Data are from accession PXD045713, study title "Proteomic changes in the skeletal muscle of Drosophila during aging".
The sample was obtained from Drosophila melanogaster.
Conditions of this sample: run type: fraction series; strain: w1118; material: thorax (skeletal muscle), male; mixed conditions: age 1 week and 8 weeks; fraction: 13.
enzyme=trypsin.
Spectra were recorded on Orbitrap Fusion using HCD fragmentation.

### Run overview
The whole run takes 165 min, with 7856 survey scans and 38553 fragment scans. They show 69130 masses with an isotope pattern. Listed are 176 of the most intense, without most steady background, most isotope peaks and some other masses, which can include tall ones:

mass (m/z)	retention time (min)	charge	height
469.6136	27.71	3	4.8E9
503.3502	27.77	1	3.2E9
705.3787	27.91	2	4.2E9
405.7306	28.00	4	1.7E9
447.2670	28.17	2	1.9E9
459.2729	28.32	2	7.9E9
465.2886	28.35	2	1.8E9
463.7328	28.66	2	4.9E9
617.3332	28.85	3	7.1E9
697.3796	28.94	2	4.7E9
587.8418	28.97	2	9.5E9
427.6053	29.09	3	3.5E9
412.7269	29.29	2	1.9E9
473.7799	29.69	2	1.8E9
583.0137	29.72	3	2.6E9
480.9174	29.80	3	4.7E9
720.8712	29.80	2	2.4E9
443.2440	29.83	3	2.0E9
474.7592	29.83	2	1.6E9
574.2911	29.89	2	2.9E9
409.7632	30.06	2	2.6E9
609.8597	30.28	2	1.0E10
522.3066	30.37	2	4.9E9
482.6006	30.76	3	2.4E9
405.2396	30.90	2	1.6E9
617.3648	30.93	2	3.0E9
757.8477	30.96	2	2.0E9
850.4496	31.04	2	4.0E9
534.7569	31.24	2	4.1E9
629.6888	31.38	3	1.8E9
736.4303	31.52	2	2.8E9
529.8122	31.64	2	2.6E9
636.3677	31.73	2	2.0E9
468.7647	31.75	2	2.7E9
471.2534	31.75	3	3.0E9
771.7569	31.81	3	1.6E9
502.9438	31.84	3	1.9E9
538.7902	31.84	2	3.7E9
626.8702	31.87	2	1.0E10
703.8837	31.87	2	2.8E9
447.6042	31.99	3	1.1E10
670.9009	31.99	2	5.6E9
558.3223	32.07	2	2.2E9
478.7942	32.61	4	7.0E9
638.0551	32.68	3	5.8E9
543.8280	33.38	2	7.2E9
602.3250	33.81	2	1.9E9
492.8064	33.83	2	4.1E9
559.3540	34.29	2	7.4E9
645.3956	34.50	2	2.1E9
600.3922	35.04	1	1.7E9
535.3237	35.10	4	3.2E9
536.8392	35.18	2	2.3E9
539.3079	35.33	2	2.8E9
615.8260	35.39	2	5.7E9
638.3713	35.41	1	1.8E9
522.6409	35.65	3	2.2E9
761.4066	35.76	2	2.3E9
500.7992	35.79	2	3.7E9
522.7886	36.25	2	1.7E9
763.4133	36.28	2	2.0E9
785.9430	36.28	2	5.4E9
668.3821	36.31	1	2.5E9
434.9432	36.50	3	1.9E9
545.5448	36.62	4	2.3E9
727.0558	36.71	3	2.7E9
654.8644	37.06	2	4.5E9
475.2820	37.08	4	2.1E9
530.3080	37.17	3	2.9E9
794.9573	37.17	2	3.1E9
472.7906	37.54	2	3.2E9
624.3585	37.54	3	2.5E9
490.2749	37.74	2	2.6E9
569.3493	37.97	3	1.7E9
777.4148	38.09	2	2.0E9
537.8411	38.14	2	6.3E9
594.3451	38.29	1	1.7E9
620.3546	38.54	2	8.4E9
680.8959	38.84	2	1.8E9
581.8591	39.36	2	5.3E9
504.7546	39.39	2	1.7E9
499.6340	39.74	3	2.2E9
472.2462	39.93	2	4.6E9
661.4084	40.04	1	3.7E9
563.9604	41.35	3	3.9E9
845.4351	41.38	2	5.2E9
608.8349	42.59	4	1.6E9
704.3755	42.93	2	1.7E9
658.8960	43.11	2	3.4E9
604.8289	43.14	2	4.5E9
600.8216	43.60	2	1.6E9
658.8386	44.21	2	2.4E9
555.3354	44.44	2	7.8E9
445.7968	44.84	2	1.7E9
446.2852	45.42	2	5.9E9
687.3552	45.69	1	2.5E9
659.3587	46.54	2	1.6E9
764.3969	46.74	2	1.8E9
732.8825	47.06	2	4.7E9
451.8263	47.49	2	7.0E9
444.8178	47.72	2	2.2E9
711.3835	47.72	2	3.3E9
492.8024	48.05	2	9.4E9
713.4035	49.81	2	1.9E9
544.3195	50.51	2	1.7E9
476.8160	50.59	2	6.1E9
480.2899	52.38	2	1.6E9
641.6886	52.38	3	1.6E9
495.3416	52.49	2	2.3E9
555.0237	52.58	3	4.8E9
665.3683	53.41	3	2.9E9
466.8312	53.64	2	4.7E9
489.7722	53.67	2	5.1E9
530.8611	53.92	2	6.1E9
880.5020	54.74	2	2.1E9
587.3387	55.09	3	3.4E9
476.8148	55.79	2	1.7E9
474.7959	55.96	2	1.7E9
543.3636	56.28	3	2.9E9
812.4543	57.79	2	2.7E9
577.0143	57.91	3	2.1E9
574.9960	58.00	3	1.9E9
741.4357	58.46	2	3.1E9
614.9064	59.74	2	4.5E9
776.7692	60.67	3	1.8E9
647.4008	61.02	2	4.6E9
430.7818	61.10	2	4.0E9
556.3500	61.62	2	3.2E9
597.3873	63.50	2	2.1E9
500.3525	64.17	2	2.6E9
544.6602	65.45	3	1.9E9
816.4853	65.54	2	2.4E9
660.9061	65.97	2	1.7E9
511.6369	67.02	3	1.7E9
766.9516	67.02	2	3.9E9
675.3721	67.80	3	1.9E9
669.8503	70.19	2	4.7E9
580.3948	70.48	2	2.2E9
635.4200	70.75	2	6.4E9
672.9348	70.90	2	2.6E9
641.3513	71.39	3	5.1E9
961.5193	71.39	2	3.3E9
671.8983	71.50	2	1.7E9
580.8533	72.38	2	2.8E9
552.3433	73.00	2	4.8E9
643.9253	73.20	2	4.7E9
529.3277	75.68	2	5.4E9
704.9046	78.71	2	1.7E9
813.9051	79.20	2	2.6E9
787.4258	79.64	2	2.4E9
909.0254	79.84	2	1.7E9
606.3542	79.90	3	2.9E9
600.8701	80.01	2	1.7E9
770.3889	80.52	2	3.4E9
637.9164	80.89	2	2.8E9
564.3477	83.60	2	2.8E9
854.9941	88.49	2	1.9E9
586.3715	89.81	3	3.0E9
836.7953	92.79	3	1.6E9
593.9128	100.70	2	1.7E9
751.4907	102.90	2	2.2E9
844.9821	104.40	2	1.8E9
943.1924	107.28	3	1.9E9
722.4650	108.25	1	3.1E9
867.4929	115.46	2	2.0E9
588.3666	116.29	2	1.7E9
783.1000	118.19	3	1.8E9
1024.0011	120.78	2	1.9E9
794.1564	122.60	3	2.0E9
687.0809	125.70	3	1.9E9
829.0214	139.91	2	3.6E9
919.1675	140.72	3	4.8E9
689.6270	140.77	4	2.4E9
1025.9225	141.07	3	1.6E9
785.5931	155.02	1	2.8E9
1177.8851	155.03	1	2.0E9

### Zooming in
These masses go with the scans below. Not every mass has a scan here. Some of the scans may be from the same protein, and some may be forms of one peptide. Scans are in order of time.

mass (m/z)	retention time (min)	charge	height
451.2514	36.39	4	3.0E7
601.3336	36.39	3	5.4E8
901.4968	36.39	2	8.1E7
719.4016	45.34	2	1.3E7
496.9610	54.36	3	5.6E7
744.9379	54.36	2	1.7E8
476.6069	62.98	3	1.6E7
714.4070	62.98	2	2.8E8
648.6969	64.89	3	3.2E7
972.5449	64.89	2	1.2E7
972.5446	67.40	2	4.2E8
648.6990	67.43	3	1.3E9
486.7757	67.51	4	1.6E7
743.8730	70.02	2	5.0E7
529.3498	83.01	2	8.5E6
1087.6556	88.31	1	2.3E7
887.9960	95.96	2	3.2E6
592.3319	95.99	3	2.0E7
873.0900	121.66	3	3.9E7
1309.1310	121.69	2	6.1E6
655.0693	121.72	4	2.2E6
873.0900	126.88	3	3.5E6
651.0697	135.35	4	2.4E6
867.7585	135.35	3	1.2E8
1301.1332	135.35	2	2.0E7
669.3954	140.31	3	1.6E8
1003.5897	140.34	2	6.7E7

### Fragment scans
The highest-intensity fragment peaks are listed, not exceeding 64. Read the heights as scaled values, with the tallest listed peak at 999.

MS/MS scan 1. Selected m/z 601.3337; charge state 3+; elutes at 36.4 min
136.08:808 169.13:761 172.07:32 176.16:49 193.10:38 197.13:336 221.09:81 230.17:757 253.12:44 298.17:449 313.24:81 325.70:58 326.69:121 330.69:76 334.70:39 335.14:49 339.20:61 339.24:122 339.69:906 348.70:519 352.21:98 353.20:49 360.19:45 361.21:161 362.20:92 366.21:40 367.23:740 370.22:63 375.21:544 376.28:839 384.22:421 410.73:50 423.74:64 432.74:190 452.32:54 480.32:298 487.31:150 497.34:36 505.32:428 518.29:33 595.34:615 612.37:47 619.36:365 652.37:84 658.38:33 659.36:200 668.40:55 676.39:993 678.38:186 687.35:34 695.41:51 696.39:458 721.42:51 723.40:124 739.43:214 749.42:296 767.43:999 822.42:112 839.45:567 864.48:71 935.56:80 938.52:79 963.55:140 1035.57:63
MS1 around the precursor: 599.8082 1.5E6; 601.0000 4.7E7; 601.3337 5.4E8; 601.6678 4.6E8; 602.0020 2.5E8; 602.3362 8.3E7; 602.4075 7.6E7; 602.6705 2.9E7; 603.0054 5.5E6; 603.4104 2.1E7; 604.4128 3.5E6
Matched peaks:
b5+	767.43
y4+	676.39
b4-H2O++	339.69
y1+	376.28
imm. Y	136.08
int PV-CO	169.13
tag ion	230.17
b1+	367.23
b3+	595.34
y5+	839.45
b5-H2O++	375.21
b4++	348.70
b4+	696.39
b3++	298.17
y2+	505.32
b5++	384.22
y3+	619.36
int PV	197.13
b2+	480.32
b5-H2O+	749.42
a5+	739.43
y4-NH3+	659.36
b6++	432.74
b4-H2O+	678.38
y2-H2O+	487.31
b7+	963.55
a1+	339.24
y5-NH3+	822.42
int YG	221.09
a7+	935.56
y6+	938.52
b6+	864.48
b6-H2O++	423.74
y7+	1035.57
a4+	668.40
a2+	452.32
int YGN	335.14
int PVY	360.19
int YG-CO	193.10
y7++	518.29
y4-H2O+	658.38
int GN	172.07
Interpretation: [TMT6plex]-HIDTAPVYGNEK[TMT6plex]
Conf.: 0.99
Next best: -
From: LD24679p (Ar5, Q9VHX4)

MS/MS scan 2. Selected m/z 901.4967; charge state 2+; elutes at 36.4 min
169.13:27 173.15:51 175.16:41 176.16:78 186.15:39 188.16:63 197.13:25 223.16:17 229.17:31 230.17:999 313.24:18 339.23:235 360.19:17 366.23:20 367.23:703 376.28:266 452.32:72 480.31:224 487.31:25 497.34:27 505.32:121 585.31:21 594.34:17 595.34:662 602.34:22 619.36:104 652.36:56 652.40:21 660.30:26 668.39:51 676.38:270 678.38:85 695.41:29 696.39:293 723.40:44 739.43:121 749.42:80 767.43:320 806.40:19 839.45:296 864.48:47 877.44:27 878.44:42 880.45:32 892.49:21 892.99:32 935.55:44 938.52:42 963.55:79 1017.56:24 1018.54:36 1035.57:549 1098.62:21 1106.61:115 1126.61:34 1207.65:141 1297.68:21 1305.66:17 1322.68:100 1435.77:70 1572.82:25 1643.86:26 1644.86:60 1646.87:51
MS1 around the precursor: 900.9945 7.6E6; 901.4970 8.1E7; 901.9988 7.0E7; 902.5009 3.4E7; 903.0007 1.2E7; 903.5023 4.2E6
Same neutral mass as scan 1, in a different charge state and at about the same time. The peaks in common include that scan's b7+, y1+, y2+, y3+, y4+, y5+, y6+ and y7+.
Matched peaks:
tag ion	230.17
b1+	367.23
b3+	595.34
y7+	1035.57
b5+	767.43
y5+	839.45
b4+	696.39
y4+	676.38
y1+	376.28
a1+	339.23
b2+	480.31
y9+	1207.65
a5+	739.43
y2+	505.32
y8+	1106.61
y3+	619.36
y10+	1322.68
b4-H2O+	678.38
b5-H2O+	749.42
b7+	963.55
a2+	452.32
y11+	1435.77
a4+	668.39
b6+	864.48
a7+	935.55
y6+	938.52
y7-NH3+	1018.54
b8+	1126.61
parent-NH3++	892.99
int PV-CO	169.13
int PVYGNE	660.30
y2-H2O+	487.31
int PV	197.13
y7-H2O+	1017.56
y3-NH3+	602.34
b10+	1297.68
parent-H2O++	892.49
a8+	1098.62
int PVY	360.19
y10-NH3+	1305.66
Interpretation: [TMT6plex]-HIDTAPVYGNEK[TMT6plex]
Conf.: 0.99
Next best: -
From: LD24679p (Ar5, Q9VHX4)

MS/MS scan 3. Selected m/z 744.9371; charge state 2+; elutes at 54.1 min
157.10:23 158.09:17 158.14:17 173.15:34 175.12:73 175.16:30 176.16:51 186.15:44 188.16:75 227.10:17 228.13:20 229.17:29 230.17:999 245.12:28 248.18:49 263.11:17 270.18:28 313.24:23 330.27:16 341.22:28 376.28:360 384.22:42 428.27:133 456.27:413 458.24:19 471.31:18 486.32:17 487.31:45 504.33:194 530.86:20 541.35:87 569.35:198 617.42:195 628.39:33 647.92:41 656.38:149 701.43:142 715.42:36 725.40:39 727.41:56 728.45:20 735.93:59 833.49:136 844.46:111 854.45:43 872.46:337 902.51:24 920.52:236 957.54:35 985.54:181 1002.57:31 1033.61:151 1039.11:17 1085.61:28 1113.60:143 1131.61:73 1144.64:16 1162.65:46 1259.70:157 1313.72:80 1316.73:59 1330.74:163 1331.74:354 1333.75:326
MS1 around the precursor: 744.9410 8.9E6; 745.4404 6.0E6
Matched peaks:
tag ion	230.17
b2+	456.27
y1+	376.28
b6+	872.46
y6+	920.52
b3+	569.35
y3+	617.42
y2+	504.33
b7+	985.54
y7+	1033.61
b4+	656.38
b8+	1113.60
y5+	833.49
a2+	428.27
a6+	844.46
a3+	541.35
parent-H2O++	735.93
y8+	1162.65
y2-NH3+	487.31
b6-H2O+	854.45
b5-H2O+	725.40
a7+	957.54
a4+	628.39
a8+	1085.61
y6-H2O+	902.51
y4-H2O+	728.45
y2-H2O+	486.32
y8-H2O+	1144.64
Interpretation: [TMT6plex]-PELSSELQK[TMT6plex]
Conf.: 0.99
Next best: -
From: Carnosine dipeptidase 2, isoform A (Cndp2, Q8MT58)

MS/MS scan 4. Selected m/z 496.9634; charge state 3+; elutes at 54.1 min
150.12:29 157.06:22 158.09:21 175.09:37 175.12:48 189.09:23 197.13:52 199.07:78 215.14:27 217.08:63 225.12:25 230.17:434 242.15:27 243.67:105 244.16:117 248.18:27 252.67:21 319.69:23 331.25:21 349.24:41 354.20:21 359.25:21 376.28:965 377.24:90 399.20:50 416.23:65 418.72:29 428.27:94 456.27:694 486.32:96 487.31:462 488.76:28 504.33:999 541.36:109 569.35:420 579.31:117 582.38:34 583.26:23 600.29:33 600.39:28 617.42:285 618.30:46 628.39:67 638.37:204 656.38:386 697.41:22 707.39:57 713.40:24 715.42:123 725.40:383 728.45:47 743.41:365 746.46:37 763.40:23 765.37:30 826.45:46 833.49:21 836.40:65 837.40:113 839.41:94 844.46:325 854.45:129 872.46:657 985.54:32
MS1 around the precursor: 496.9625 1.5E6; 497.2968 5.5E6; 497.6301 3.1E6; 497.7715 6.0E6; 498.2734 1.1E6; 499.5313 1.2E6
Same neutral mass as scan 3, in a different charge state and at about the same time. The peaks in common include that scan's b3+, b4+, b6+, b7+, y1+, y2+, y3+ and y5+.
Matched peaks:
y2+	504.33
y1+	376.28
b2+	456.27
b6+	872.46
y2-NH3+	487.31
tag ion	230.17
b3+	569.35
b4+	656.38
b5-H2O+	725.40
b5+	743.41
a6+	844.46
y3+	617.42
b4-H2O+	638.37
b6-H2O+	854.45
a5+	715.42
y2-NH3++	244.16
a3+	541.36
y2-H2O+	486.32
a2+	428.27
int SE-H2O	199.07
a4+	628.39
int SE	217.08
y4-H2O+	728.45
y4+	746.46
b7+	985.54
y3-NH3+	600.39
int LQ	242.15
int SE-CO	189.09
y1-NH3+	359.25
y5+	833.49
y2++	252.67
Interpretation: [TMT6plex]-PELSSELQK[TMT6plex]
Conf.: 0.90
Next best: -
From: Carnosine dipeptidase 2, isoform A (Cndp2, Q8MT58)

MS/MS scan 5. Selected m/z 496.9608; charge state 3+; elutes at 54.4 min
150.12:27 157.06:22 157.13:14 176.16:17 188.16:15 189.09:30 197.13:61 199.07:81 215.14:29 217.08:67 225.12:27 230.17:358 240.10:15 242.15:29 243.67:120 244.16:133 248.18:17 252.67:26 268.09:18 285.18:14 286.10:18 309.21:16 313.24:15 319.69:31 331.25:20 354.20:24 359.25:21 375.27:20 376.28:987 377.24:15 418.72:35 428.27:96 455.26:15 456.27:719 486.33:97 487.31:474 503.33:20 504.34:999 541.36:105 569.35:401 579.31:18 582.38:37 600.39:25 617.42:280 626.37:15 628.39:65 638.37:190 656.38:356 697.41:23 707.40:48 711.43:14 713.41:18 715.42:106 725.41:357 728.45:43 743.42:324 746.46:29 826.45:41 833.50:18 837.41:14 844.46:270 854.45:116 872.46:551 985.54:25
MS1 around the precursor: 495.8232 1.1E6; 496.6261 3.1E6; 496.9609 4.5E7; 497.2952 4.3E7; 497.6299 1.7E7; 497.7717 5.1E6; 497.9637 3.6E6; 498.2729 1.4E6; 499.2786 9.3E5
The same neutral mass as scan 3, at another charge and at about the same time. The peaks in common include scan 3's b3+, b4+, b6+, b7+, y1+, y2+, y3+ and y5+.
Matched peaks:
y2+	504.34
y1+	376.28
b2+	456.27
b6+	872.46
y2-NH3+	487.31
b3+	569.35
tag ion	230.17
b5-H2O+	725.41
b4+	656.38
b5+	743.42
y3+	617.42
a6+	844.46
b4-H2O+	638.37
y2-NH3++	244.16
b6-H2O+	854.45
a5+	715.42
a3+	541.36
y2-H2O+	486.33
a2+	428.27
int SE-H2O	199.07
int SE	217.08
a4+	628.39
y4-H2O+	728.45
int SE-CO	189.09
y4+	746.46
int LQ	242.15
y2++	252.67
y3-NH3+	600.39
b7+	985.54
y1-NH3+	359.25
y5+	833.50
y3++	309.21
Interpretation: [TMT6plex]-PELSSELQK[TMT6plex]
Conf.: 0.99
Next best: -
From: Carnosine dipeptidase 2, isoform A (Cndp2, Q8MT58)

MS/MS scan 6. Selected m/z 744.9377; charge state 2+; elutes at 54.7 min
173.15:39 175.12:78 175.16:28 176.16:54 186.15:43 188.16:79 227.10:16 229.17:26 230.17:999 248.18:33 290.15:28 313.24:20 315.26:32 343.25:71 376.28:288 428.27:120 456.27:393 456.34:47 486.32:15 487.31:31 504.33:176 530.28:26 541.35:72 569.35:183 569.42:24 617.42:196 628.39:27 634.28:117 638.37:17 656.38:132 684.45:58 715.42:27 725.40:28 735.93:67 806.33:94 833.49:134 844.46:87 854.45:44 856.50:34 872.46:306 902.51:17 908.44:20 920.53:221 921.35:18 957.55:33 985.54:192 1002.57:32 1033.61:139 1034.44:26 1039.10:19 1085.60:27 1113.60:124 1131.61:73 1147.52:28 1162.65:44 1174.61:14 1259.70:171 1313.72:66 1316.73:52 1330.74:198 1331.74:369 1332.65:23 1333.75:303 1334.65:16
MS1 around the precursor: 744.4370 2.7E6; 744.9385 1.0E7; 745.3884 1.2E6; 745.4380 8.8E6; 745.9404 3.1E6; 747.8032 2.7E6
The same neutral mass as scan 5, in a different charge state and at about the same time. Recurring here: scan 5's b3+, b4+, b6+, b7+, y1+, y2+, y3+ and y5+.
Matched peaks:
tag ion	230.17
b2+	456.27
b6+	872.46
y1+	376.28
y6+	920.53
y3+	617.42
b7+	985.54
b3+	569.35
y2+	504.33
y7+	1033.61
y5+	833.49
b4+	656.38
b8+	1113.60
a2+	428.27
a6+	844.46
a3+	541.35
parent-H2O++	735.93
b6-H2O+	854.45
y8+	1162.65
a7+	957.55
y2-NH3+	487.31
b5-H2O+	725.40
a4+	628.39
a8+	1085.60
b4-H2O+	638.37
y6-H2O+	902.51
y2-H2O+	486.32
Interpretation: [TMT6plex]-PELSSELQK[TMT6plex]
Conf.: 0.99
Next best: -
From: Carnosine dipeptidase 2, isoform A (Cndp2, Q8MT58)

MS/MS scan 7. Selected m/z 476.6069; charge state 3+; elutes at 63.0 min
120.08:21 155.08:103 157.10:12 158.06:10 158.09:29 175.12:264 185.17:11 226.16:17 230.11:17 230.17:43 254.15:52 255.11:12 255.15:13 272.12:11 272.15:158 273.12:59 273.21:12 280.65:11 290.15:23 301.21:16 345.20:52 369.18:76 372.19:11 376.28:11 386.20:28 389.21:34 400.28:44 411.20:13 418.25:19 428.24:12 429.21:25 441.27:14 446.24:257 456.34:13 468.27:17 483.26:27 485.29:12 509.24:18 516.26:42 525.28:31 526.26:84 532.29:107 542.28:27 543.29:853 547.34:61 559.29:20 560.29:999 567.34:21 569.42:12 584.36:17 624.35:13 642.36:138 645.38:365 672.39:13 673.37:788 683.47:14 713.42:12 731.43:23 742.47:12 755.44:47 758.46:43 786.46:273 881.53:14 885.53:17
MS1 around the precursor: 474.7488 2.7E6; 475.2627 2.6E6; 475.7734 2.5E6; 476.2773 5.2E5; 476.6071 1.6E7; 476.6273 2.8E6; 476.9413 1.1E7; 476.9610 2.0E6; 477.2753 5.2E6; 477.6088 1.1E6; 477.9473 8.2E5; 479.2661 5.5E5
Matched peaks:
b3+	560.29
y5+	543.29
b4+	673.37
a4+	645.38
b5+	786.46
y1+	175.12
y5++	272.15
y6+	642.36
a3+	532.29
int PG	155.08
y5-NH3+	526.26
int PGVD	369.18
y2-NH3+	273.12
b1+	345.20
int VPG	254.15
y7+	755.44
a5+	758.46
tag ion	230.17
y3+	389.21
y5-H2O+	525.28
y1-NH3+	158.09
b3-H2O+	542.28
y4-NH3+	429.21
y2+	290.15
a2+	418.25
b6+	885.53
y6-H2O+	624.35
int GV	157.10
b2-H2O+	428.24
y3-NH3+	372.19
int GVD	272.12
Interpretation: [TMT6plex]-DTNILVPGVDR
Conf.: 0.99
Next best: -
From: Carnosine dipeptidase 2, isoform A (Cndp2, Q8MT58)

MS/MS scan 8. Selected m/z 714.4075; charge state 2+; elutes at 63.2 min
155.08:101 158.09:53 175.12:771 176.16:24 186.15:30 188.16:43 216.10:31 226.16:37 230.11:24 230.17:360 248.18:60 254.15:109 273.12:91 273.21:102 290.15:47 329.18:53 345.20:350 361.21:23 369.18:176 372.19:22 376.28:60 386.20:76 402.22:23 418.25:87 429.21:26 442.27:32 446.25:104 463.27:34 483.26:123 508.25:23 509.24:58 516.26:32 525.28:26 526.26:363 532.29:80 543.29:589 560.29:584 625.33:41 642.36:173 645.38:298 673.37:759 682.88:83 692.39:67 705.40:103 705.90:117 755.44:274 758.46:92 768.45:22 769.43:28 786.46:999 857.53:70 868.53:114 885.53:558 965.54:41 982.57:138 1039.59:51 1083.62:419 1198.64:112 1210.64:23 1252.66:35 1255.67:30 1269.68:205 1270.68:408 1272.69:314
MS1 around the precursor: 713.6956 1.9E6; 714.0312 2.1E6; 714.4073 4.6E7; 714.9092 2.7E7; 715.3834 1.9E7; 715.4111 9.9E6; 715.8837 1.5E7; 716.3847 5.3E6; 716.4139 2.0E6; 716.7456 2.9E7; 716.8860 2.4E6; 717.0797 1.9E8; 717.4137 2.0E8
The same neutral mass as scan 7, in a different charge state and at about the same time. Shared peaks include that scan's b4+, b5+, b6+, y1+, y2+, y5+, y6+ and y7+.
Matched peaks:
b5+	786.46
y1+	175.12
b4+	673.37
y5+	543.29
b3+	560.29
b6+	885.53
y10+	1083.62
y5-NH3+	526.26
tag ion	230.17
b1+	345.20
a4+	645.38
y7+	755.44
int PGVD	369.18
y6+	642.36
b7+	982.57
parent-NH3++	705.90
y8+	868.53
int VPG	254.15
b2+	446.25
parent-H2O++	705.40
int PG	155.08
a5+	758.46
y2-NH3+	273.12
a2+	418.25
a3+	532.29
a6+	857.53
y1-NH3+	158.09
int TNI	329.18
b8+	1039.59
y2+	290.15
y6-NH3+	625.33
b7-NH3+	965.54
int TNIL	442.27
int TN	216.10
b5-NH3+	769.43
y5-H2O+	525.28
y4-NH3+	429.21
b5-H2O+	768.45
y3-NH3+	372.19
Interpretation: [TMT6plex]-DTNILVPGVDR
Conf.: 0.99
Next best: -
From: Carnosine dipeptidase 2, isoform A (Cndp2, Q8MT58)

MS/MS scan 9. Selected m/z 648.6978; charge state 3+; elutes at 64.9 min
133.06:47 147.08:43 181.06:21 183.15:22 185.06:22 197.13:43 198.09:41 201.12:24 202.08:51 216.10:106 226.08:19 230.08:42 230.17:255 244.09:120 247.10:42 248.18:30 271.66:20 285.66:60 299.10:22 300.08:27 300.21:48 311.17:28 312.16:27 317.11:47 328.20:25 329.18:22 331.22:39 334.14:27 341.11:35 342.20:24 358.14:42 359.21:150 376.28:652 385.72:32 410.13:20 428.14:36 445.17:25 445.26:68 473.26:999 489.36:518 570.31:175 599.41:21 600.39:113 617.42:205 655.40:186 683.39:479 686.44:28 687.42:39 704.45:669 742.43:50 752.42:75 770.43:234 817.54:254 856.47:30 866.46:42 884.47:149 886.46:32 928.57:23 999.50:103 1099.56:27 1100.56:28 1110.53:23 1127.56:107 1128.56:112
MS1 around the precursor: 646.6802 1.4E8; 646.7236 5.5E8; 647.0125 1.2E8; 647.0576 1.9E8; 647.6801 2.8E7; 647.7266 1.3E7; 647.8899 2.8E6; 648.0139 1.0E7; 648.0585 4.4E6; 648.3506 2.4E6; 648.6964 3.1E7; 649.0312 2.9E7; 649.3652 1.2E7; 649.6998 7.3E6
Matched peaks:
b2+	473.26
y4+	704.45
y1+	376.28
y2+	489.36
b4+	683.39
tag ion	230.17
y5+	817.54
b5+	770.43
y3+	617.42
a4+	655.40
b3+	570.31
b1+	359.21
b6+	884.47
int DQ	244.09
y3-NH3+	600.39
b8+ 13C	1128.56
b8+	1127.56
int SQ	216.10
b7+	999.50
b5-H2O+	752.42
a2+	445.26
int SN	202.08
a5+	742.43
int SND	317.11
int ND	230.08
int NDQ	358.14
b6-H2O+	866.46
int SQ-H2O	198.09
y4-NH3+	687.42
a1+	331.22
a6+	856.47
int QIS-H2O	311.17
y4-H2O+	686.44
a8+ 13C	1100.56
a8+	1099.56
int SNDQ	445.17
int LS	201.12
y6-NH3+	928.57
b8-NH3+	1110.53
int SND-H2O	299.10
int QIS	329.18
y3-H2O+	599.41
Interpretation: [TMT6plex]-ENPLSNDQISQLK[TMT6plex]
Conf.: 0.99
Next best: -
From: Odorant-binding protein 99c (Obp99c, A9QK28)

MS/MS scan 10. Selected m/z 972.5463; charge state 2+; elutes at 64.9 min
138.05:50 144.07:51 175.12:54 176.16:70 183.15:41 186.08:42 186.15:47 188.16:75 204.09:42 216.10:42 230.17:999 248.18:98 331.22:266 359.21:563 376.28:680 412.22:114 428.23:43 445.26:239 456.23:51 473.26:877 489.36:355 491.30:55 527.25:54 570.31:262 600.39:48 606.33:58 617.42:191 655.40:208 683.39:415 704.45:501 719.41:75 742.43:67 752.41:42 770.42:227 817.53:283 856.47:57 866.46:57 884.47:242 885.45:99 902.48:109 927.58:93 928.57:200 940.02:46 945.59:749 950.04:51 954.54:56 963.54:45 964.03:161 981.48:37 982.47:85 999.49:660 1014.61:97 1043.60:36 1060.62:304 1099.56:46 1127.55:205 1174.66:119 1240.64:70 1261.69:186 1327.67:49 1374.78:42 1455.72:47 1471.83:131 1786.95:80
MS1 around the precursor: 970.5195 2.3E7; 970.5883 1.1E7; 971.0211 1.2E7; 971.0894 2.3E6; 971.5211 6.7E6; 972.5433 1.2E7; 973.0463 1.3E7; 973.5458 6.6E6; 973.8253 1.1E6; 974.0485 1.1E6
The same neutral mass as scan 9, in a different charge state and at about the same time. The peaks in common include that scan's b6+, b7+, b8+, y1+, y2+, y3+, y4+ and y5+.
Matched peaks:
tag ion	230.17
b2+	473.26
y6+	945.59
y1+	376.28
b7+	999.49
b1+	359.21
y4+	704.45
b4+	683.39
y2+	489.36
y7+	1060.62
y5+	817.53
a1+	331.22
b3+	570.31
b6+	884.47
a2+	445.26
b5+	770.42
a4+	655.40
b8+	1127.55
y6-NH3+	928.57
y3+	617.42
y9+	1261.69
parent-NH3++	964.03
y11+	1471.83
y8+	1174.66
int NPLS	412.22
y6-H2O+	927.58
b7-NH3+	982.47
b9+	1240.64
a5+	742.43
a6+	856.47
b6-H2O+	866.46
int PLSND	527.25
b2-NH3+	456.23
b10+	1327.67
y3-NH3+	600.39
b11+	1455.72
a8+	1099.56
parent-H2O++	963.54
int SQ	216.10
y10+	1374.78
b5-H2O+	752.41
b7-H2O+	981.48
y7-NH3+	1043.60
Interpretation: [TMT6plex]-ENPLSNDQISQLK[TMT6plex]
Conf.: 0.99
Next best: -
From: Odorant-binding protein 99c (Obp99c, A9QK28)

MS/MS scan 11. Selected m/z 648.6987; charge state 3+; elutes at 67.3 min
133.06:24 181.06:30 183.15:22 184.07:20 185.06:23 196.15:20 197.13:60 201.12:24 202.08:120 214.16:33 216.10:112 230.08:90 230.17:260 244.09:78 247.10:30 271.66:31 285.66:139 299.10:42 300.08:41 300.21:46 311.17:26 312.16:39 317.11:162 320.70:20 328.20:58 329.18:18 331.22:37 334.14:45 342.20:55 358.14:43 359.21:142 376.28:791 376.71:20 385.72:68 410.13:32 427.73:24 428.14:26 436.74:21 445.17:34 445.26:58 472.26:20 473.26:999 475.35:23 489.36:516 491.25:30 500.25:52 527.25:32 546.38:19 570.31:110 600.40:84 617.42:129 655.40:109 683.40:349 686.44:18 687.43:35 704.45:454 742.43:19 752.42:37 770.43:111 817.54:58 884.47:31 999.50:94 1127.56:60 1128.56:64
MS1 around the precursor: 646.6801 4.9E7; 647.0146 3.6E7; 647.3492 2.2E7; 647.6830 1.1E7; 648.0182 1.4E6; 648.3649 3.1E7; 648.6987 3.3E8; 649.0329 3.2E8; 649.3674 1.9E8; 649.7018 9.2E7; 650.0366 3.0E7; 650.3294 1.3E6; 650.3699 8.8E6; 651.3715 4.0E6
Same precursor as scan 9, but 2 min later. Recurring here: scan 9's b6+, b7+, b8+, y1+, y2+, y3+, y4+ and y5+.
Matched peaks:
b2+	473.26
y1+	376.28
y2+	489.36
y4+	704.45
b4+	683.40
tag ion	230.17
int SND	317.11
b1+	359.21
y3+	617.42
int SN	202.08
int SQ	216.10
b5+	770.43
b3+	570.31
a4+	655.40
b7+	999.50
int ND	230.08
y3-NH3+	600.40
int DQ	244.09
b8+ 13C	1128.56
b8+	1127.56
a2+	445.26
y5+	817.54
int NDQ	358.14
int SND-H2O	299.10
b5-H2O+	752.42
a1+	331.22
y4-NH3+	687.43
int SNDQ	445.17
int PLSND	527.25
b6+	884.47
int QIS-H2O	311.17
int LS	201.12
int SN-H2O	184.07
a5+	742.43
y4-H2O+	686.44
int QIS	329.18
Interpretation: [TMT6plex]-ENPLSNDQISQLK[TMT6plex]
Conf.: 0.99
Next best: -
From: Odorant-binding protein 99c (Obp99c, A9QK28)

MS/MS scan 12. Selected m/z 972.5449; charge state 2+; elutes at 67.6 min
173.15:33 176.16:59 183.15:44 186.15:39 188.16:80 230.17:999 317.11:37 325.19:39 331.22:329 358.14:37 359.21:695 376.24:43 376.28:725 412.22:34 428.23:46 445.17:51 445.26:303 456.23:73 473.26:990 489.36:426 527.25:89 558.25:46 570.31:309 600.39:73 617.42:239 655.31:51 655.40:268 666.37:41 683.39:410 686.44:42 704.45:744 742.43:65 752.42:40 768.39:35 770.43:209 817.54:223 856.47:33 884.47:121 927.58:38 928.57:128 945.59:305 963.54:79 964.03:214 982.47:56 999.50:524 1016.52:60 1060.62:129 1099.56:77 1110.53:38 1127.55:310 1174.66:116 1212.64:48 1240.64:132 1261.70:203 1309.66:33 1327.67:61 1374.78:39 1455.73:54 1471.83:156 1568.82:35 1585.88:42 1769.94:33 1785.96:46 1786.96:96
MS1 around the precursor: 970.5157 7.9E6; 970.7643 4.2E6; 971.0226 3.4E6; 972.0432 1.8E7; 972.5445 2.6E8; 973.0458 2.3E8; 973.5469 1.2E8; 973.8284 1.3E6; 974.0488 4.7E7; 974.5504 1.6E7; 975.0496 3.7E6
Same neutral mass as scan 11, in a different charge state and at about the same time. Shared peaks include scan 11's b6+, b7+, b8+, y1+, y2+, y3+, y4+ and y5+.
Matched peaks:
tag ion	230.17
b2+	473.26
y4+	704.45
y1+	376.28
b1+	359.21
b7+	999.50
y2+	489.36
b4+	683.39
a1+	331.22
b8+	1127.55
b3+	570.31
y6+	945.59
a2+	445.26
a4+	655.40
y3+	617.42
y5+	817.54
parent-NH3++	964.03
b5+	770.43
y9+	1261.70
y11+	1471.83
b9+	1240.64
y7+	1060.62
y6-NH3+	928.57
b6+	884.47
y8+	1174.66
int PLSND	527.25
parent-H2O++	963.54
a8+	1099.56
b2-NH3+	456.23
y3-NH3+	600.39
a5+	742.43
b10+	1327.67
b7-NH3+	982.47
b11+	1455.73
int PLSNDQ	655.31
int SNDQ	445.17
a9+	1212.64
y12+	1585.88
y4-H2O+	686.44
b4-NH3+	666.37
b5-H2O+	752.42
int NPL	325.19
y10+	1374.78
b8-NH3+	1110.53
y6-H2O+	927.58
int SND	317.11
int NDQ	358.14
b12+	1568.82
int NPLS	412.22
b10-H2O+	1309.66
a6+	856.47
Interpretation: [TMT6plex]-ENPLSNDQISQLK[TMT6plex]
Conf.: 0.99
Next best: -
From: Odorant-binding protein 99c (Obp99c, A9QK28)

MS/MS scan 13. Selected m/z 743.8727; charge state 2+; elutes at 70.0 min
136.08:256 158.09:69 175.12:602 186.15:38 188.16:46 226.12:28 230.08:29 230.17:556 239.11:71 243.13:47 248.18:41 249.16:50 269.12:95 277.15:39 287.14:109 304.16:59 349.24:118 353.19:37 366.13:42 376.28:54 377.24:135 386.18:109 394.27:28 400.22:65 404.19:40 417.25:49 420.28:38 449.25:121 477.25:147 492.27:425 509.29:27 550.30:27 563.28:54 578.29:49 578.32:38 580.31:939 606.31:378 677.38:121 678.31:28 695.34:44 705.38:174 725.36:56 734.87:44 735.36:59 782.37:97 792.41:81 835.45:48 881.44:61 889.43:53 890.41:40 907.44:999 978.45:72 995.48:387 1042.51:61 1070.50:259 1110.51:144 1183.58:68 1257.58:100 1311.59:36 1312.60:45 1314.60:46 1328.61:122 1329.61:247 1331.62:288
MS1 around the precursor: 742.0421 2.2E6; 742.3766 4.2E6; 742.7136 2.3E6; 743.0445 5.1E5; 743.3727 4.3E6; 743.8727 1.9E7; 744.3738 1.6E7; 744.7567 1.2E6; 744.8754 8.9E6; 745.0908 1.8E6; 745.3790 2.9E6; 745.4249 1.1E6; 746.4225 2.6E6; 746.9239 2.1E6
Matched peaks:
b6+	907.44
y4+	580.31
y1+	175.12
tag ion	230.17
b2+	492.27
y8+	995.48
b3+	606.31
b7+	1070.50
imm. Y	136.08
b4+	705.38
y9+	1110.51
b1+	377.24
a4+	677.38
a1+	349.24
y2-NH3+	287.14
y6+	782.37
b5+	792.41
y8-NH3+	978.45
y1-NH3+	158.09
b8+	1183.58
y3-NH3+	400.22
y7+	881.44
a7+	1042.51
parent-NH3++	735.36
y2+	304.16
y4-NH3+	563.28
b6-H2O+	889.43
int YL-CO	249.16
y3+	417.25
int LE	243.13
parent-H2O++	734.87
y5+	695.34
int SDY	366.13
b6-NH3+	890.41
int YL	277.15
a3+	578.32
int DN	230.08
y5-NH3+	678.31
Interpretation: [TMT6plex]-FDNVSDYLER
Conf.: 0.99
Next best: -
From: tRNA (guanine-N(7)-)-methyltransferase non-catalytic subunit wuho (wuho, Q9W415)

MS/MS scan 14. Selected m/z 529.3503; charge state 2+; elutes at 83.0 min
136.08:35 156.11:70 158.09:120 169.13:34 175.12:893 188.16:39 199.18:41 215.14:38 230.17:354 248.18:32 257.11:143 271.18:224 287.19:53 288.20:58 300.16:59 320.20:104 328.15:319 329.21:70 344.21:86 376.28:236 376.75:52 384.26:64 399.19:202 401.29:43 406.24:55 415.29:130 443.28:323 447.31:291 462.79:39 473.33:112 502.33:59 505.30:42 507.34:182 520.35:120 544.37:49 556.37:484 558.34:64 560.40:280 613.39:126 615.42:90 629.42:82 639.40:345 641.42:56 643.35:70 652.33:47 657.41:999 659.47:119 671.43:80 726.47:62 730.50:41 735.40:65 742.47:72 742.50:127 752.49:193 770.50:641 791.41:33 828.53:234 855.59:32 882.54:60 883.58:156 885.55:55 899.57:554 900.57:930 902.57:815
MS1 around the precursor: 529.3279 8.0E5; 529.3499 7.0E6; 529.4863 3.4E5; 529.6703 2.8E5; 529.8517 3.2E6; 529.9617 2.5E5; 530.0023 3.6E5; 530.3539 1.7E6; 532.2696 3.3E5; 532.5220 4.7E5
Matched peaks:
b5+	657.41
y1+	175.12
b6+	770.50
b4+	556.37
tag ion	230.17
b5-H2O+	639.40
b3+	443.28
y2-NH3+	271.18
b6-H2O+	752.49
b7+	883.58
a3+	415.29
a6+	742.50
y1-NH3+	158.09
parent-H2O++	520.35
y5+	615.42
b2+	344.21
a5+	629.42
y3-NH3+	384.26
y4+	502.33
y2+	288.20
b1+	287.19
y3+	401.29
int LT	215.14
a7+	855.59
Interpretation: [TMT6plex]-GGVLTLLR
Conf.: 0.99
Next best: -
From: Tyrosine-protein kinase Fer (FER, P18106)

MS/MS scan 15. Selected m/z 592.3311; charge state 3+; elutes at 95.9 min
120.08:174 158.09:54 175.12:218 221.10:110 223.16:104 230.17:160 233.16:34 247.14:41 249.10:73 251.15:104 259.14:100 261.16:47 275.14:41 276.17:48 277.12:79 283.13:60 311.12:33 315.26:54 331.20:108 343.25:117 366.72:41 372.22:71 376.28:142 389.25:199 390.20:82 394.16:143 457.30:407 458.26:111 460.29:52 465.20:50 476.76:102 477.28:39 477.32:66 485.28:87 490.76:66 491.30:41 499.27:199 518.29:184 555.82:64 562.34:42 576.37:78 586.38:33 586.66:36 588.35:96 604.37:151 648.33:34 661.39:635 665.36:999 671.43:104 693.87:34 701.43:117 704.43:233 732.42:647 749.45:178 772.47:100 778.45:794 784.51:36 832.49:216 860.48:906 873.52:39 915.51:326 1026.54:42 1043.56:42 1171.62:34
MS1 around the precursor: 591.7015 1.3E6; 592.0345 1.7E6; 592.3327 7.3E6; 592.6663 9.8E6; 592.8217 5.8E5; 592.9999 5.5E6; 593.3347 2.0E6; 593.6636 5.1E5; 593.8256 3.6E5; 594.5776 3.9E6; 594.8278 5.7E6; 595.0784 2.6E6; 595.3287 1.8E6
Matched peaks:
y5+	665.36
b6+	860.48
y6+	778.45
b5+	732.42
b4+	661.39
b2+	457.30
y7+	915.51
a5+	704.43
y1+	175.12
a6+	832.49
y3+	389.25
b7++	499.27
y4+	518.29
imm. F	120.08
tag ion	230.17
b3+	604.37
b1+	343.25
y7++	458.26
int HL-CO	223.16
int HL	251.15
y2-NH3+	259.14
int LFE	390.20
int FE	277.12
a3+	576.37
y3-NH3+	372.22
b7-NH3++	490.76
b8++	555.82
y1-NH3+	158.09
a1+	315.26
y2+	276.17
int LF	261.16
y8+	1043.56
y8-NH3+	1026.54
parent-NH3+++	586.66
y10+	1171.62
y5-NH3+	648.33
int LF-CO	233.16
b10++	693.87
Interpretation: [TMT6plex]-LNFGAQHLFELTR
Conf.: 0.99
Next best: -
From: UDP-glucuronosyltransferase (CG15661, Q4V5F2)

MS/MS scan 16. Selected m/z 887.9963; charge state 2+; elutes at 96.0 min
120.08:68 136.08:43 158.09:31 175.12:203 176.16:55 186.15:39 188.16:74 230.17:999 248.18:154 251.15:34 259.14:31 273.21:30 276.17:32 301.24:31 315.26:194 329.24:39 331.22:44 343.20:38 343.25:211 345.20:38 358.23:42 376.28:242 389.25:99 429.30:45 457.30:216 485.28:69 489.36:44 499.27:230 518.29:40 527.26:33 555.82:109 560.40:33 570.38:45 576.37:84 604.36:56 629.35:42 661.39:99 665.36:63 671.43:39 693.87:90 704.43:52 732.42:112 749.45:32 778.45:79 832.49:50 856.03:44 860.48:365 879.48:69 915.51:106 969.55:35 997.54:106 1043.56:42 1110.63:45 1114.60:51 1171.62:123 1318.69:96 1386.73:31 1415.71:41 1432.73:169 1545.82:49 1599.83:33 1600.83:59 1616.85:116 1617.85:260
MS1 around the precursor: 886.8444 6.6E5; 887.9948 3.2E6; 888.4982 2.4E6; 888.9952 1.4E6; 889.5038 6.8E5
The same neutral mass as scan 15, at another charge and at about the same time. Shared peaks include scan 15's y2+, y3+, y4+, y5+, y6+, y7+, y8+ and y10+.
Matched peaks:
tag ion	230.17
b6+	860.48
b7++	499.27
b2+	457.30
b1+	343.25
y1+	175.12
a1+	315.26
y12+	1432.73
y10+	1171.62
b5+	732.42
b8++	555.82
b7+	997.54
y7+	915.51
y3+	389.25
b4+	661.39
y11+	1318.69
b10++	693.87
a3+	576.37
y6+	778.45
parent-NH3++	879.48
imm. F	120.08
y5+	665.36
b3+	604.36
a5+	704.43
y9+	1114.60
a6+	832.49
b8+	1110.63
a2+	429.30
b9++	629.35
y8+	1043.56
y12-NH3+	1415.71
y4+	518.29
a7+	969.55
int HL	251.15
int HLFE	527.26
y2+	276.17
y2-NH3+	259.14
y1-NH3+	158.09
b10+	1386.73
Interpretation: [TMT6plex]-LNFGAQHLFELTR
Conf.: 0.99
Next best: -
From: UDP-glucuronosyltransferase (CG15661, Q4V5F2)

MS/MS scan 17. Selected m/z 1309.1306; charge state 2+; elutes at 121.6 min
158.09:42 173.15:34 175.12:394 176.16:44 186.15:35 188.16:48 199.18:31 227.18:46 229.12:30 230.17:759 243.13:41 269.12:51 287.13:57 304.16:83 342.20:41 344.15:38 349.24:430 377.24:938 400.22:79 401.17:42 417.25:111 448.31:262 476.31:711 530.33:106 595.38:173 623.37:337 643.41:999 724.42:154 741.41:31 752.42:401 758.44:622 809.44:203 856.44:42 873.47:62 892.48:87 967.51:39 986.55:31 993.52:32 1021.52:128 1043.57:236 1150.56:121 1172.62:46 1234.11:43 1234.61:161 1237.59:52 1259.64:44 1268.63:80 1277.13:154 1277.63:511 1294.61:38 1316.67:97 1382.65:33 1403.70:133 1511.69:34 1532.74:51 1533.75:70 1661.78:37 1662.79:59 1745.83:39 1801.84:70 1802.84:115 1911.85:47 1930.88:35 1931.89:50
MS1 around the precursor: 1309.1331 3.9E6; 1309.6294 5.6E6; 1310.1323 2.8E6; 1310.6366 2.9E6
Matched peaks:
y5+	643.41
b1+	377.24
tag ion	230.17
b2+	476.31
y6+	758.44
a1+	349.24
b4+	752.42
y1+	175.12
b3+	623.37
a2+	448.31
y9+	1043.57
b5+	809.44
a3+	595.38
a4+	724.42
parent-CH4SO++	1277.13
y13+	1403.70
b7-CH4SO+	1021.52
b8-CH4SO+	1150.56
y17-CH4SO+ 13C	1802.84
y3+	417.25
y4+	530.33
y12+	1316.67
b6-CH4SO+	892.48
y2+	304.16
y3-NH3+	400.22
y14+ 13C	1533.75
y17-CH4SO+	1801.84
y7+	873.47
y15+ 13C	1662.79
y2-NH3+	287.13
b9-CH4SO+	1237.59
y14+	1532.74
y18-CH4SO+ 13C	1931.89
y10+	1172.62
int LL	227.18
y11+	1259.64
y1-NH3+	158.09
int GLDD	401.17
y7-NH3+	856.44
int LE	243.13
int DLL	342.20
b10-CH4SO+	1294.61
int LDD	344.15
y15+	1661.78
y18-CH4SO+	1930.88
int LL-CO	199.18
y8+	986.55
y6-NH3+	741.41
int LD	229.12
Interpretation: [TMT6plex]-FVFEGM[Oxidation]EESGSEGLDDLLLER
Conf.: 0.99
Next best: -
From: Carnosine dipeptidase 2, isoform A (Cndp2, Q8MT58)

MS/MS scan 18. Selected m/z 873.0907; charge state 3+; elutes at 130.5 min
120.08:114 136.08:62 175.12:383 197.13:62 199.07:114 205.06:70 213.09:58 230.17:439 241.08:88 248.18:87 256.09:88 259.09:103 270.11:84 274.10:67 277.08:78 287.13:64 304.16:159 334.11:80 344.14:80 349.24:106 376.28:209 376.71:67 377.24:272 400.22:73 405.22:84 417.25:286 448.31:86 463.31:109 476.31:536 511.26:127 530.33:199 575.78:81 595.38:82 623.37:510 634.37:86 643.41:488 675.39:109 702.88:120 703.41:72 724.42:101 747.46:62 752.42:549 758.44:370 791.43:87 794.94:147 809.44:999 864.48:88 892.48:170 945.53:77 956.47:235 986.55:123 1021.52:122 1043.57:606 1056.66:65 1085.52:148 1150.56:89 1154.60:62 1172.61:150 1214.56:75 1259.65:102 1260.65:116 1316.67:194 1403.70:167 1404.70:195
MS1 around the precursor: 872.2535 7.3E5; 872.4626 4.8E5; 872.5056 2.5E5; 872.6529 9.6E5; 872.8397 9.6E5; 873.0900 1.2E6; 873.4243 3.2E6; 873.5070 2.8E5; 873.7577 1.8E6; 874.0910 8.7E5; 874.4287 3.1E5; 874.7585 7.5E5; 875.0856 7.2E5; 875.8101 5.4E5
The same neutral mass as scan 17, in a different charge state, but 9 min later. Shared peaks include that scan's y5+, y6+, y8+, y9+, y10+, y11+, y12+ and y13+.
Matched peaks:
b5+	809.44
y9+	1043.57
b4+	752.42
b2+	476.31
b3+	623.37
y5+	643.41
tag ion	230.17
y1+	175.12
y6+	758.44
y3+	417.25
b1+	377.24
b6+	956.47
y4+	530.33
y13+ 13C	1404.70
y12+	1316.67
b6-CH4SO+	892.48
y13+	1403.70
y2+	304.16
y10+	1172.61
b7+	1085.52
y8+	986.55
b7-CH4SO+	1021.52
y11+ 13C	1260.65
imm. F	120.08
a1+	349.24
int EE	259.09
y11+	1259.65
a4+	724.42
b8-CH4SO+	1150.56
int ESG-H2O	256.09
int EE-H2O	241.08
b5-H2O+	791.43
a2+	448.31
a3+	595.38
int LDD	344.14
int EGM[Oxidation]	334.11
int M[Oxidation]E	277.08
b8+	1214.56
y3-NH3+	400.22
int GM[Oxidation]	205.06
int ESG	274.10
y2-NH3+	287.13
y10-H2O+	1154.60
Interpretation: [TMT6plex]-FVFEGM[Oxidation]EESGSEGLDDLLLER
Conf.: 0.99
Next best: -
From: Carnosine dipeptidase 2, isoform A (Cndp2, Q8MT58)

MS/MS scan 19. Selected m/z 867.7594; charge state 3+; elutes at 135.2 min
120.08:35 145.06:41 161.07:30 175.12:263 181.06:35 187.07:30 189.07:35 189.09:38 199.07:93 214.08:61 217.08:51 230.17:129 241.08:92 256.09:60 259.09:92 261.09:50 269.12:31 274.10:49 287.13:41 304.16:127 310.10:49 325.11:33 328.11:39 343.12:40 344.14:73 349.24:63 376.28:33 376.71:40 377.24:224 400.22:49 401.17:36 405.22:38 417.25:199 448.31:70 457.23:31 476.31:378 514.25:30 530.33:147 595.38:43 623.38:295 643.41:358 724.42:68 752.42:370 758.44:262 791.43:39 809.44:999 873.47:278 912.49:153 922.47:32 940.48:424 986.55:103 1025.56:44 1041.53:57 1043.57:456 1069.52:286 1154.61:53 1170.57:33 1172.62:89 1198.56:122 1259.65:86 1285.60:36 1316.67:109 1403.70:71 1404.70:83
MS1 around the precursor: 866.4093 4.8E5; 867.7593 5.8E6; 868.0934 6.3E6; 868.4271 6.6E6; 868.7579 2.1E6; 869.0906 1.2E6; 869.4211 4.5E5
Compared with scan 17, the neutral mass is about 15.99 Da lighter. The peaks in common include scan 17's y6+, y7+, y8+, y9+, y10+, y11+, y12+ and y13+.
Matched peaks:
b5+	809.44
y9+	1043.57
b6+	940.48
b2+	476.31
b4+	752.42
y5+	643.41
b3+	623.38
b7+	1069.52
y7+	873.47
y1+	175.12
y6+	758.44
b1+	377.24
y3+	417.25
a6+	912.49
y4+	530.33
tag ion	230.17
y2+	304.16
b8+	1198.56
y12+	1316.67
y8+	986.55
int ES-H2O	199.07
int EE-H2O	241.08
int EE	259.09
y10+	1172.62
y11+	1259.65
y13+ 13C	1404.70
int LDD	344.14
y13+	1403.70
a2+	448.31
a4+	724.42
a1+	349.24
int ESG-H2O	256.09
a7+	1041.53
y10-H2O+	1154.61
int ES	217.08
int ME	261.09
int ESG	274.10
y3-NH3+	400.22
y9-H2O+	1025.56
a3+	595.38
int SG	145.06
y2-NH3+	287.13
b5-H2O+	791.43
int ES-CO	189.09
int GLDD	401.17
b9+	1285.60
imm. F	120.08
int GM	189.07
a8+	1170.57
b6-H2O+	922.47
int LDDL	457.23
int EG	187.07
int GM-CO	161.07
Interpretation: [TMT6plex]-FVFEGMEESGSEGLDDLLLER
Conf.: 0.99
Next best: -
From: Carnosine dipeptidase 2, isoform A (Cndp2, Q8MT58)

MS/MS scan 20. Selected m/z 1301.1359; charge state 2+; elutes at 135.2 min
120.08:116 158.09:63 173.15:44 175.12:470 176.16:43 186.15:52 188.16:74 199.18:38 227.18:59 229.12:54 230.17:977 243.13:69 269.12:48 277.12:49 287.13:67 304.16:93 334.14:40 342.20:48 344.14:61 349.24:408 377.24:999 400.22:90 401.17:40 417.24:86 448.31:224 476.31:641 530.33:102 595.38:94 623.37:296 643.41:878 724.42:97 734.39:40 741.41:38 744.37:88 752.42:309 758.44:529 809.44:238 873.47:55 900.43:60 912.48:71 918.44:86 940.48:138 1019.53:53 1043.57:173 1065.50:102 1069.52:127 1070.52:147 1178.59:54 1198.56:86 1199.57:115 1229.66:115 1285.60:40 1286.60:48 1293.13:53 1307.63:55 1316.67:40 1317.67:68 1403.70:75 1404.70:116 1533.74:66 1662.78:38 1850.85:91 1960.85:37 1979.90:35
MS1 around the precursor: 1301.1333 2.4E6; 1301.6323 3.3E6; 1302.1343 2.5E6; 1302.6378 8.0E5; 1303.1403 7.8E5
The same neutral mass as scan 19, in a different charge state and at about the same time. The peaks in common include that scan's y3+, y4+, y5+, y6+, y7+, y9+, y12+ and y13+.
Matched peaks:
b1+	377.24
tag ion	230.17
y5+	643.41
b2+	476.31
y6+	758.44
y1+	175.12
a1+	349.24
b4+	752.42
b3+	623.37
b5+	809.44
a2+	448.31
y9+	1043.57
b7+ 13C	1070.52
b6+	940.48
b7+	1069.52
y13+ 13C	1404.70
imm. F	120.08
b8+ 13C	1199.57
y4+	530.33
a4+	724.42
a3+	595.38
y2+	304.16
y3-NH3+	400.22
b8+	1198.56
y3+	417.24
y13+	1403.70
a6+	912.48
int LE	243.13
y2-NH3+	287.13
y1-NH3+	158.09
int LDD	344.14
int LL	227.18
y7+	873.47
int LD	229.12
int FE	277.12
int DLL	342.20
b9+ 13C	1286.60
y12+	1316.67
int FEG	334.14
b9+	1285.60
int GLDD	401.17
int LL-CO	199.18
y6-NH3+	741.41
Interpretation: [TMT6plex]-FVFEGMEESGSEGLDDLLLER
Conf.: 0.99
Next best: -
From: Carnosine dipeptidase 2, isoform A (Cndp2, Q8MT58)

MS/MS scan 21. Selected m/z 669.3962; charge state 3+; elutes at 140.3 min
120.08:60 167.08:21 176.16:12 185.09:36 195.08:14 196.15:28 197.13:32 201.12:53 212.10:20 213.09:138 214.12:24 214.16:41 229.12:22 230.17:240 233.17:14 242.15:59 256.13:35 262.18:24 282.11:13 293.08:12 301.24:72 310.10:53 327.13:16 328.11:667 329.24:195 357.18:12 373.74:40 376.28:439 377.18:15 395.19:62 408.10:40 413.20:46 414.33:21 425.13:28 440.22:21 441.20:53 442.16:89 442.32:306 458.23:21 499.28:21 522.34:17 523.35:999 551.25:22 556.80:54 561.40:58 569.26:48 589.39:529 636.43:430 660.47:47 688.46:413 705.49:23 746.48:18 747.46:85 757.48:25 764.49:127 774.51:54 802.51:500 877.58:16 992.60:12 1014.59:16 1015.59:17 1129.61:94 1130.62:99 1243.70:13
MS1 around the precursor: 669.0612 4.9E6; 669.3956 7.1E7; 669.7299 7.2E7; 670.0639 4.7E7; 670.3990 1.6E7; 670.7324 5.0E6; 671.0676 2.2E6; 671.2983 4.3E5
Matched peaks:
y2+	523.35
int PDD	328.11
b3+	589.39
b5+	802.51
y1+	376.28
y3+	636.43
b4+	688.46
b2+	442.32
tag ion	230.17
b1+	329.24
int PD	213.09
y4+	764.49
b8+ 13C	1130.62
b8+	1129.61
int NPDD	442.16
y4-NH3+	747.46
a1+	301.24
imm. F	120.08
int LQ	242.15
a3+	561.40
a5+	774.51
int DL-CO	201.12
int PDDL	441.20
int PDDLQ	569.26
a4+	660.47
int LQ-CO	214.16
int PD-CO	185.09
int VN	214.12
y2++	262.18
int DL	229.12
a2+	414.33
int NP	212.10
y4-H2O+	746.48
b7+ 13C	1015.59
y5+	877.58
b7+	1014.59
int NPD	327.13
int DLQ	357.18
y6+	992.60
Interpretation: [TMT6plex]-VLFVNPDDLQIFK[TMT6plex]
Conf.: 0.99
Next best: -
From: tRNA (guanine-N(7)-)-methyltransferase non-catalytic subunit wuho (wuho, Q9W415)

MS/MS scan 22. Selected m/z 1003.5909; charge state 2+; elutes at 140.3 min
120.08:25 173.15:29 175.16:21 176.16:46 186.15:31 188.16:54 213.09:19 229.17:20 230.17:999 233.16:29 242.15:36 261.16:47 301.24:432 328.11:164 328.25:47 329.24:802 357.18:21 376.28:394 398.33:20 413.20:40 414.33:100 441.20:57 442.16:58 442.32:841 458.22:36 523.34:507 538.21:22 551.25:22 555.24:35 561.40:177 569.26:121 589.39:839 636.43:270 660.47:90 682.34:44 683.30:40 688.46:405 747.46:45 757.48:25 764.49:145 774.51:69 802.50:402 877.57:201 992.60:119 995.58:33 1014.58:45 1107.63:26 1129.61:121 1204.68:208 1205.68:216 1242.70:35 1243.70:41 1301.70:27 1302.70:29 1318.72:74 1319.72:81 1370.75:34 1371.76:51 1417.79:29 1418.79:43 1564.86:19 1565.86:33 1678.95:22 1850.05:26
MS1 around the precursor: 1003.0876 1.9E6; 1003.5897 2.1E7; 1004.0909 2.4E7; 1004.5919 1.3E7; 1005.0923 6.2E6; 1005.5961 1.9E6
The same neutral mass as scan 21, in a different charge state and at about the same time. Shared peaks include scan 21's b7+, b8+, y1+, y2+, y3+, y4+, y5+ and y6+.
Matched peaks:
tag ion	230.17
b2+	442.32
b3+	589.39
b1+	329.24
y2+	523.34
a1+	301.24
b4+	688.46
b5+	802.50
y1+	376.28
y3+	636.43
y8+ 13C	1205.68
y8+	1204.68
y5+	877.57
a3+	561.40
int PDD	328.11
y4+	764.49
int PDDLQ	569.26
b8+	1129.61
y6+	992.60
a2+	414.33
a4+	660.47
y9+ 13C	1319.72
y9+	1318.72
a5+	774.51
int NPDD	442.16
int PDDL	441.20
b10+ 13C	1371.76
int LF	261.16
y4-NH3+	747.46
b7+	1014.58
int PDDLQI	682.34
y10+ 13C	1418.79
b9+ 13C	1243.70
int LQ	242.15
b9+	1242.70
b10+	1370.75
y11+ 13C	1565.86
y10+	1417.79
int LF-CO	233.16
y9-NH3+ 13C	1302.70
y9-NH3+	1301.70
y7+	1107.63
imm. F	120.08
int DLQ	357.18
int PD	213.09
y11+	1564.86
Interpretation: [TMT6plex]-VLFVNPDDLQIFK[TMT6plex]
Conf.: 0.99
Next best: -
From: tRNA (guanine-N(7)-)-methyltransferase non-catalytic subunit wuho (wuho, Q9W415)

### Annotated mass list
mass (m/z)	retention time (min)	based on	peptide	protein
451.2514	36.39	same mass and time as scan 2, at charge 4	[TMT6plex]-HIDTAPVYGNEK[TMT6plex]	Ar5
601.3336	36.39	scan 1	[TMT6plex]-HIDTAPVYGNEK[TMT6plex]	Ar5
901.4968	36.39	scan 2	[TMT6plex]-HIDTAPVYGNEK[TMT6plex]	Ar5
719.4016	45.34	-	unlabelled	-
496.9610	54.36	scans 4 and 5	[TMT6plex]-PELSSELQK[TMT6plex]	Cndp2
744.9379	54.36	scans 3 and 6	[TMT6plex]-PELSSELQK[TMT6plex]	Cndp2
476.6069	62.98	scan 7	[TMT6plex]-DTNILVPGVDR	Cndp2
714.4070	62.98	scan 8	[TMT6plex]-DTNILVPGVDR	Cndp2
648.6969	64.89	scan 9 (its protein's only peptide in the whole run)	[TMT6plex]-ENPLSNDQISQLK[TMT6plex]	Obp99c (rests on one peptide)
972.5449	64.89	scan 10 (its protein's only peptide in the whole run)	[TMT6plex]-ENPLSNDQISQLK[TMT6plex]	Obp99c (rests on one peptide)
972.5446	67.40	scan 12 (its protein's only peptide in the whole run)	[TMT6plex]-ENPLSNDQISQLK[TMT6plex]	Obp99c (rests on one peptide)
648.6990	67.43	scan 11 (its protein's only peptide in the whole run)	[TMT6plex]-ENPLSNDQISQLK[TMT6plex]	Obp99c (rests on one peptide)
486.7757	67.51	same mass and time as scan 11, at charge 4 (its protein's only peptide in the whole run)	[TMT6plex]-ENPLSNDQISQLK[TMT6plex]	Obp99c (rests on one peptide)
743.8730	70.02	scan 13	[TMT6plex]-FDNVSDYLER	wuho
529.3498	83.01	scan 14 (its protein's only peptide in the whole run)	[TMT6plex]-GGVLTLLR	FER (rests on one peptide)
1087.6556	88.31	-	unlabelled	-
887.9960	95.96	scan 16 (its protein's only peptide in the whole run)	[TMT6plex]-LNFGAQHLFELTR	UDP-glucuronosyltransferase (Q4V5F2) (rests on one peptide)
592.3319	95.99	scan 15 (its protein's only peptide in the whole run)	[TMT6plex]-LNFGAQHLFELTR	UDP-glucuronosyltransferase (Q4V5F2) (rests on one peptide)
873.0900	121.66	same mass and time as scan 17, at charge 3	[TMT6plex]-FVFEGM[Oxidation]EESGSEGLDDLLLER	Cndp2
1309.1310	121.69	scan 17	[TMT6plex]-FVFEGM[Oxidation]EESGSEGLDDLLLER	Cndp2
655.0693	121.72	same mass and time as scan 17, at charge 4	[TMT6plex]-FVFEGM[Oxidation]EESGSEGLDDLLLER	Cndp2
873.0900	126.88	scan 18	[TMT6plex]-FVFEGM[Oxidation]EESGSEGLDDLLLER	Cndp2
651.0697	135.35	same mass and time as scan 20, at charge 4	[TMT6plex]-FVFEGMEESGSEGLDDLLLER	Cndp2
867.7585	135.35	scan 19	[TMT6plex]-FVFEGMEESGSEGLDDLLLER	Cndp2
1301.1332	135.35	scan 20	[TMT6plex]-FVFEGMEESGSEGLDDLLLER	Cndp2
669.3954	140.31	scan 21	[TMT6plex]-VLFVNPDDLQIFK[TMT6plex]	wuho
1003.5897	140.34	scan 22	[TMT6plex]-VLFVNPDDLQIFK[TMT6plex]	wuho

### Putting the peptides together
- Scans 3, 4, 5, 6, 7, 8, 17, 18, 19 and 20: 3 peptides of Carnosine dipeptidase 2, isoform A (Cndp2, Q8MT58). These scans cover residues 2-10, 164-184 and 258-268 of its 478 residues.
- Scans 13, 21 and 22: 2 peptides of tRNA (guanine-N(7)-)-methyltransferase non-catalytic subunit wuho (wuho, Q9W415). These scans cover residues 20-32 and 401-410 of its 424 residues.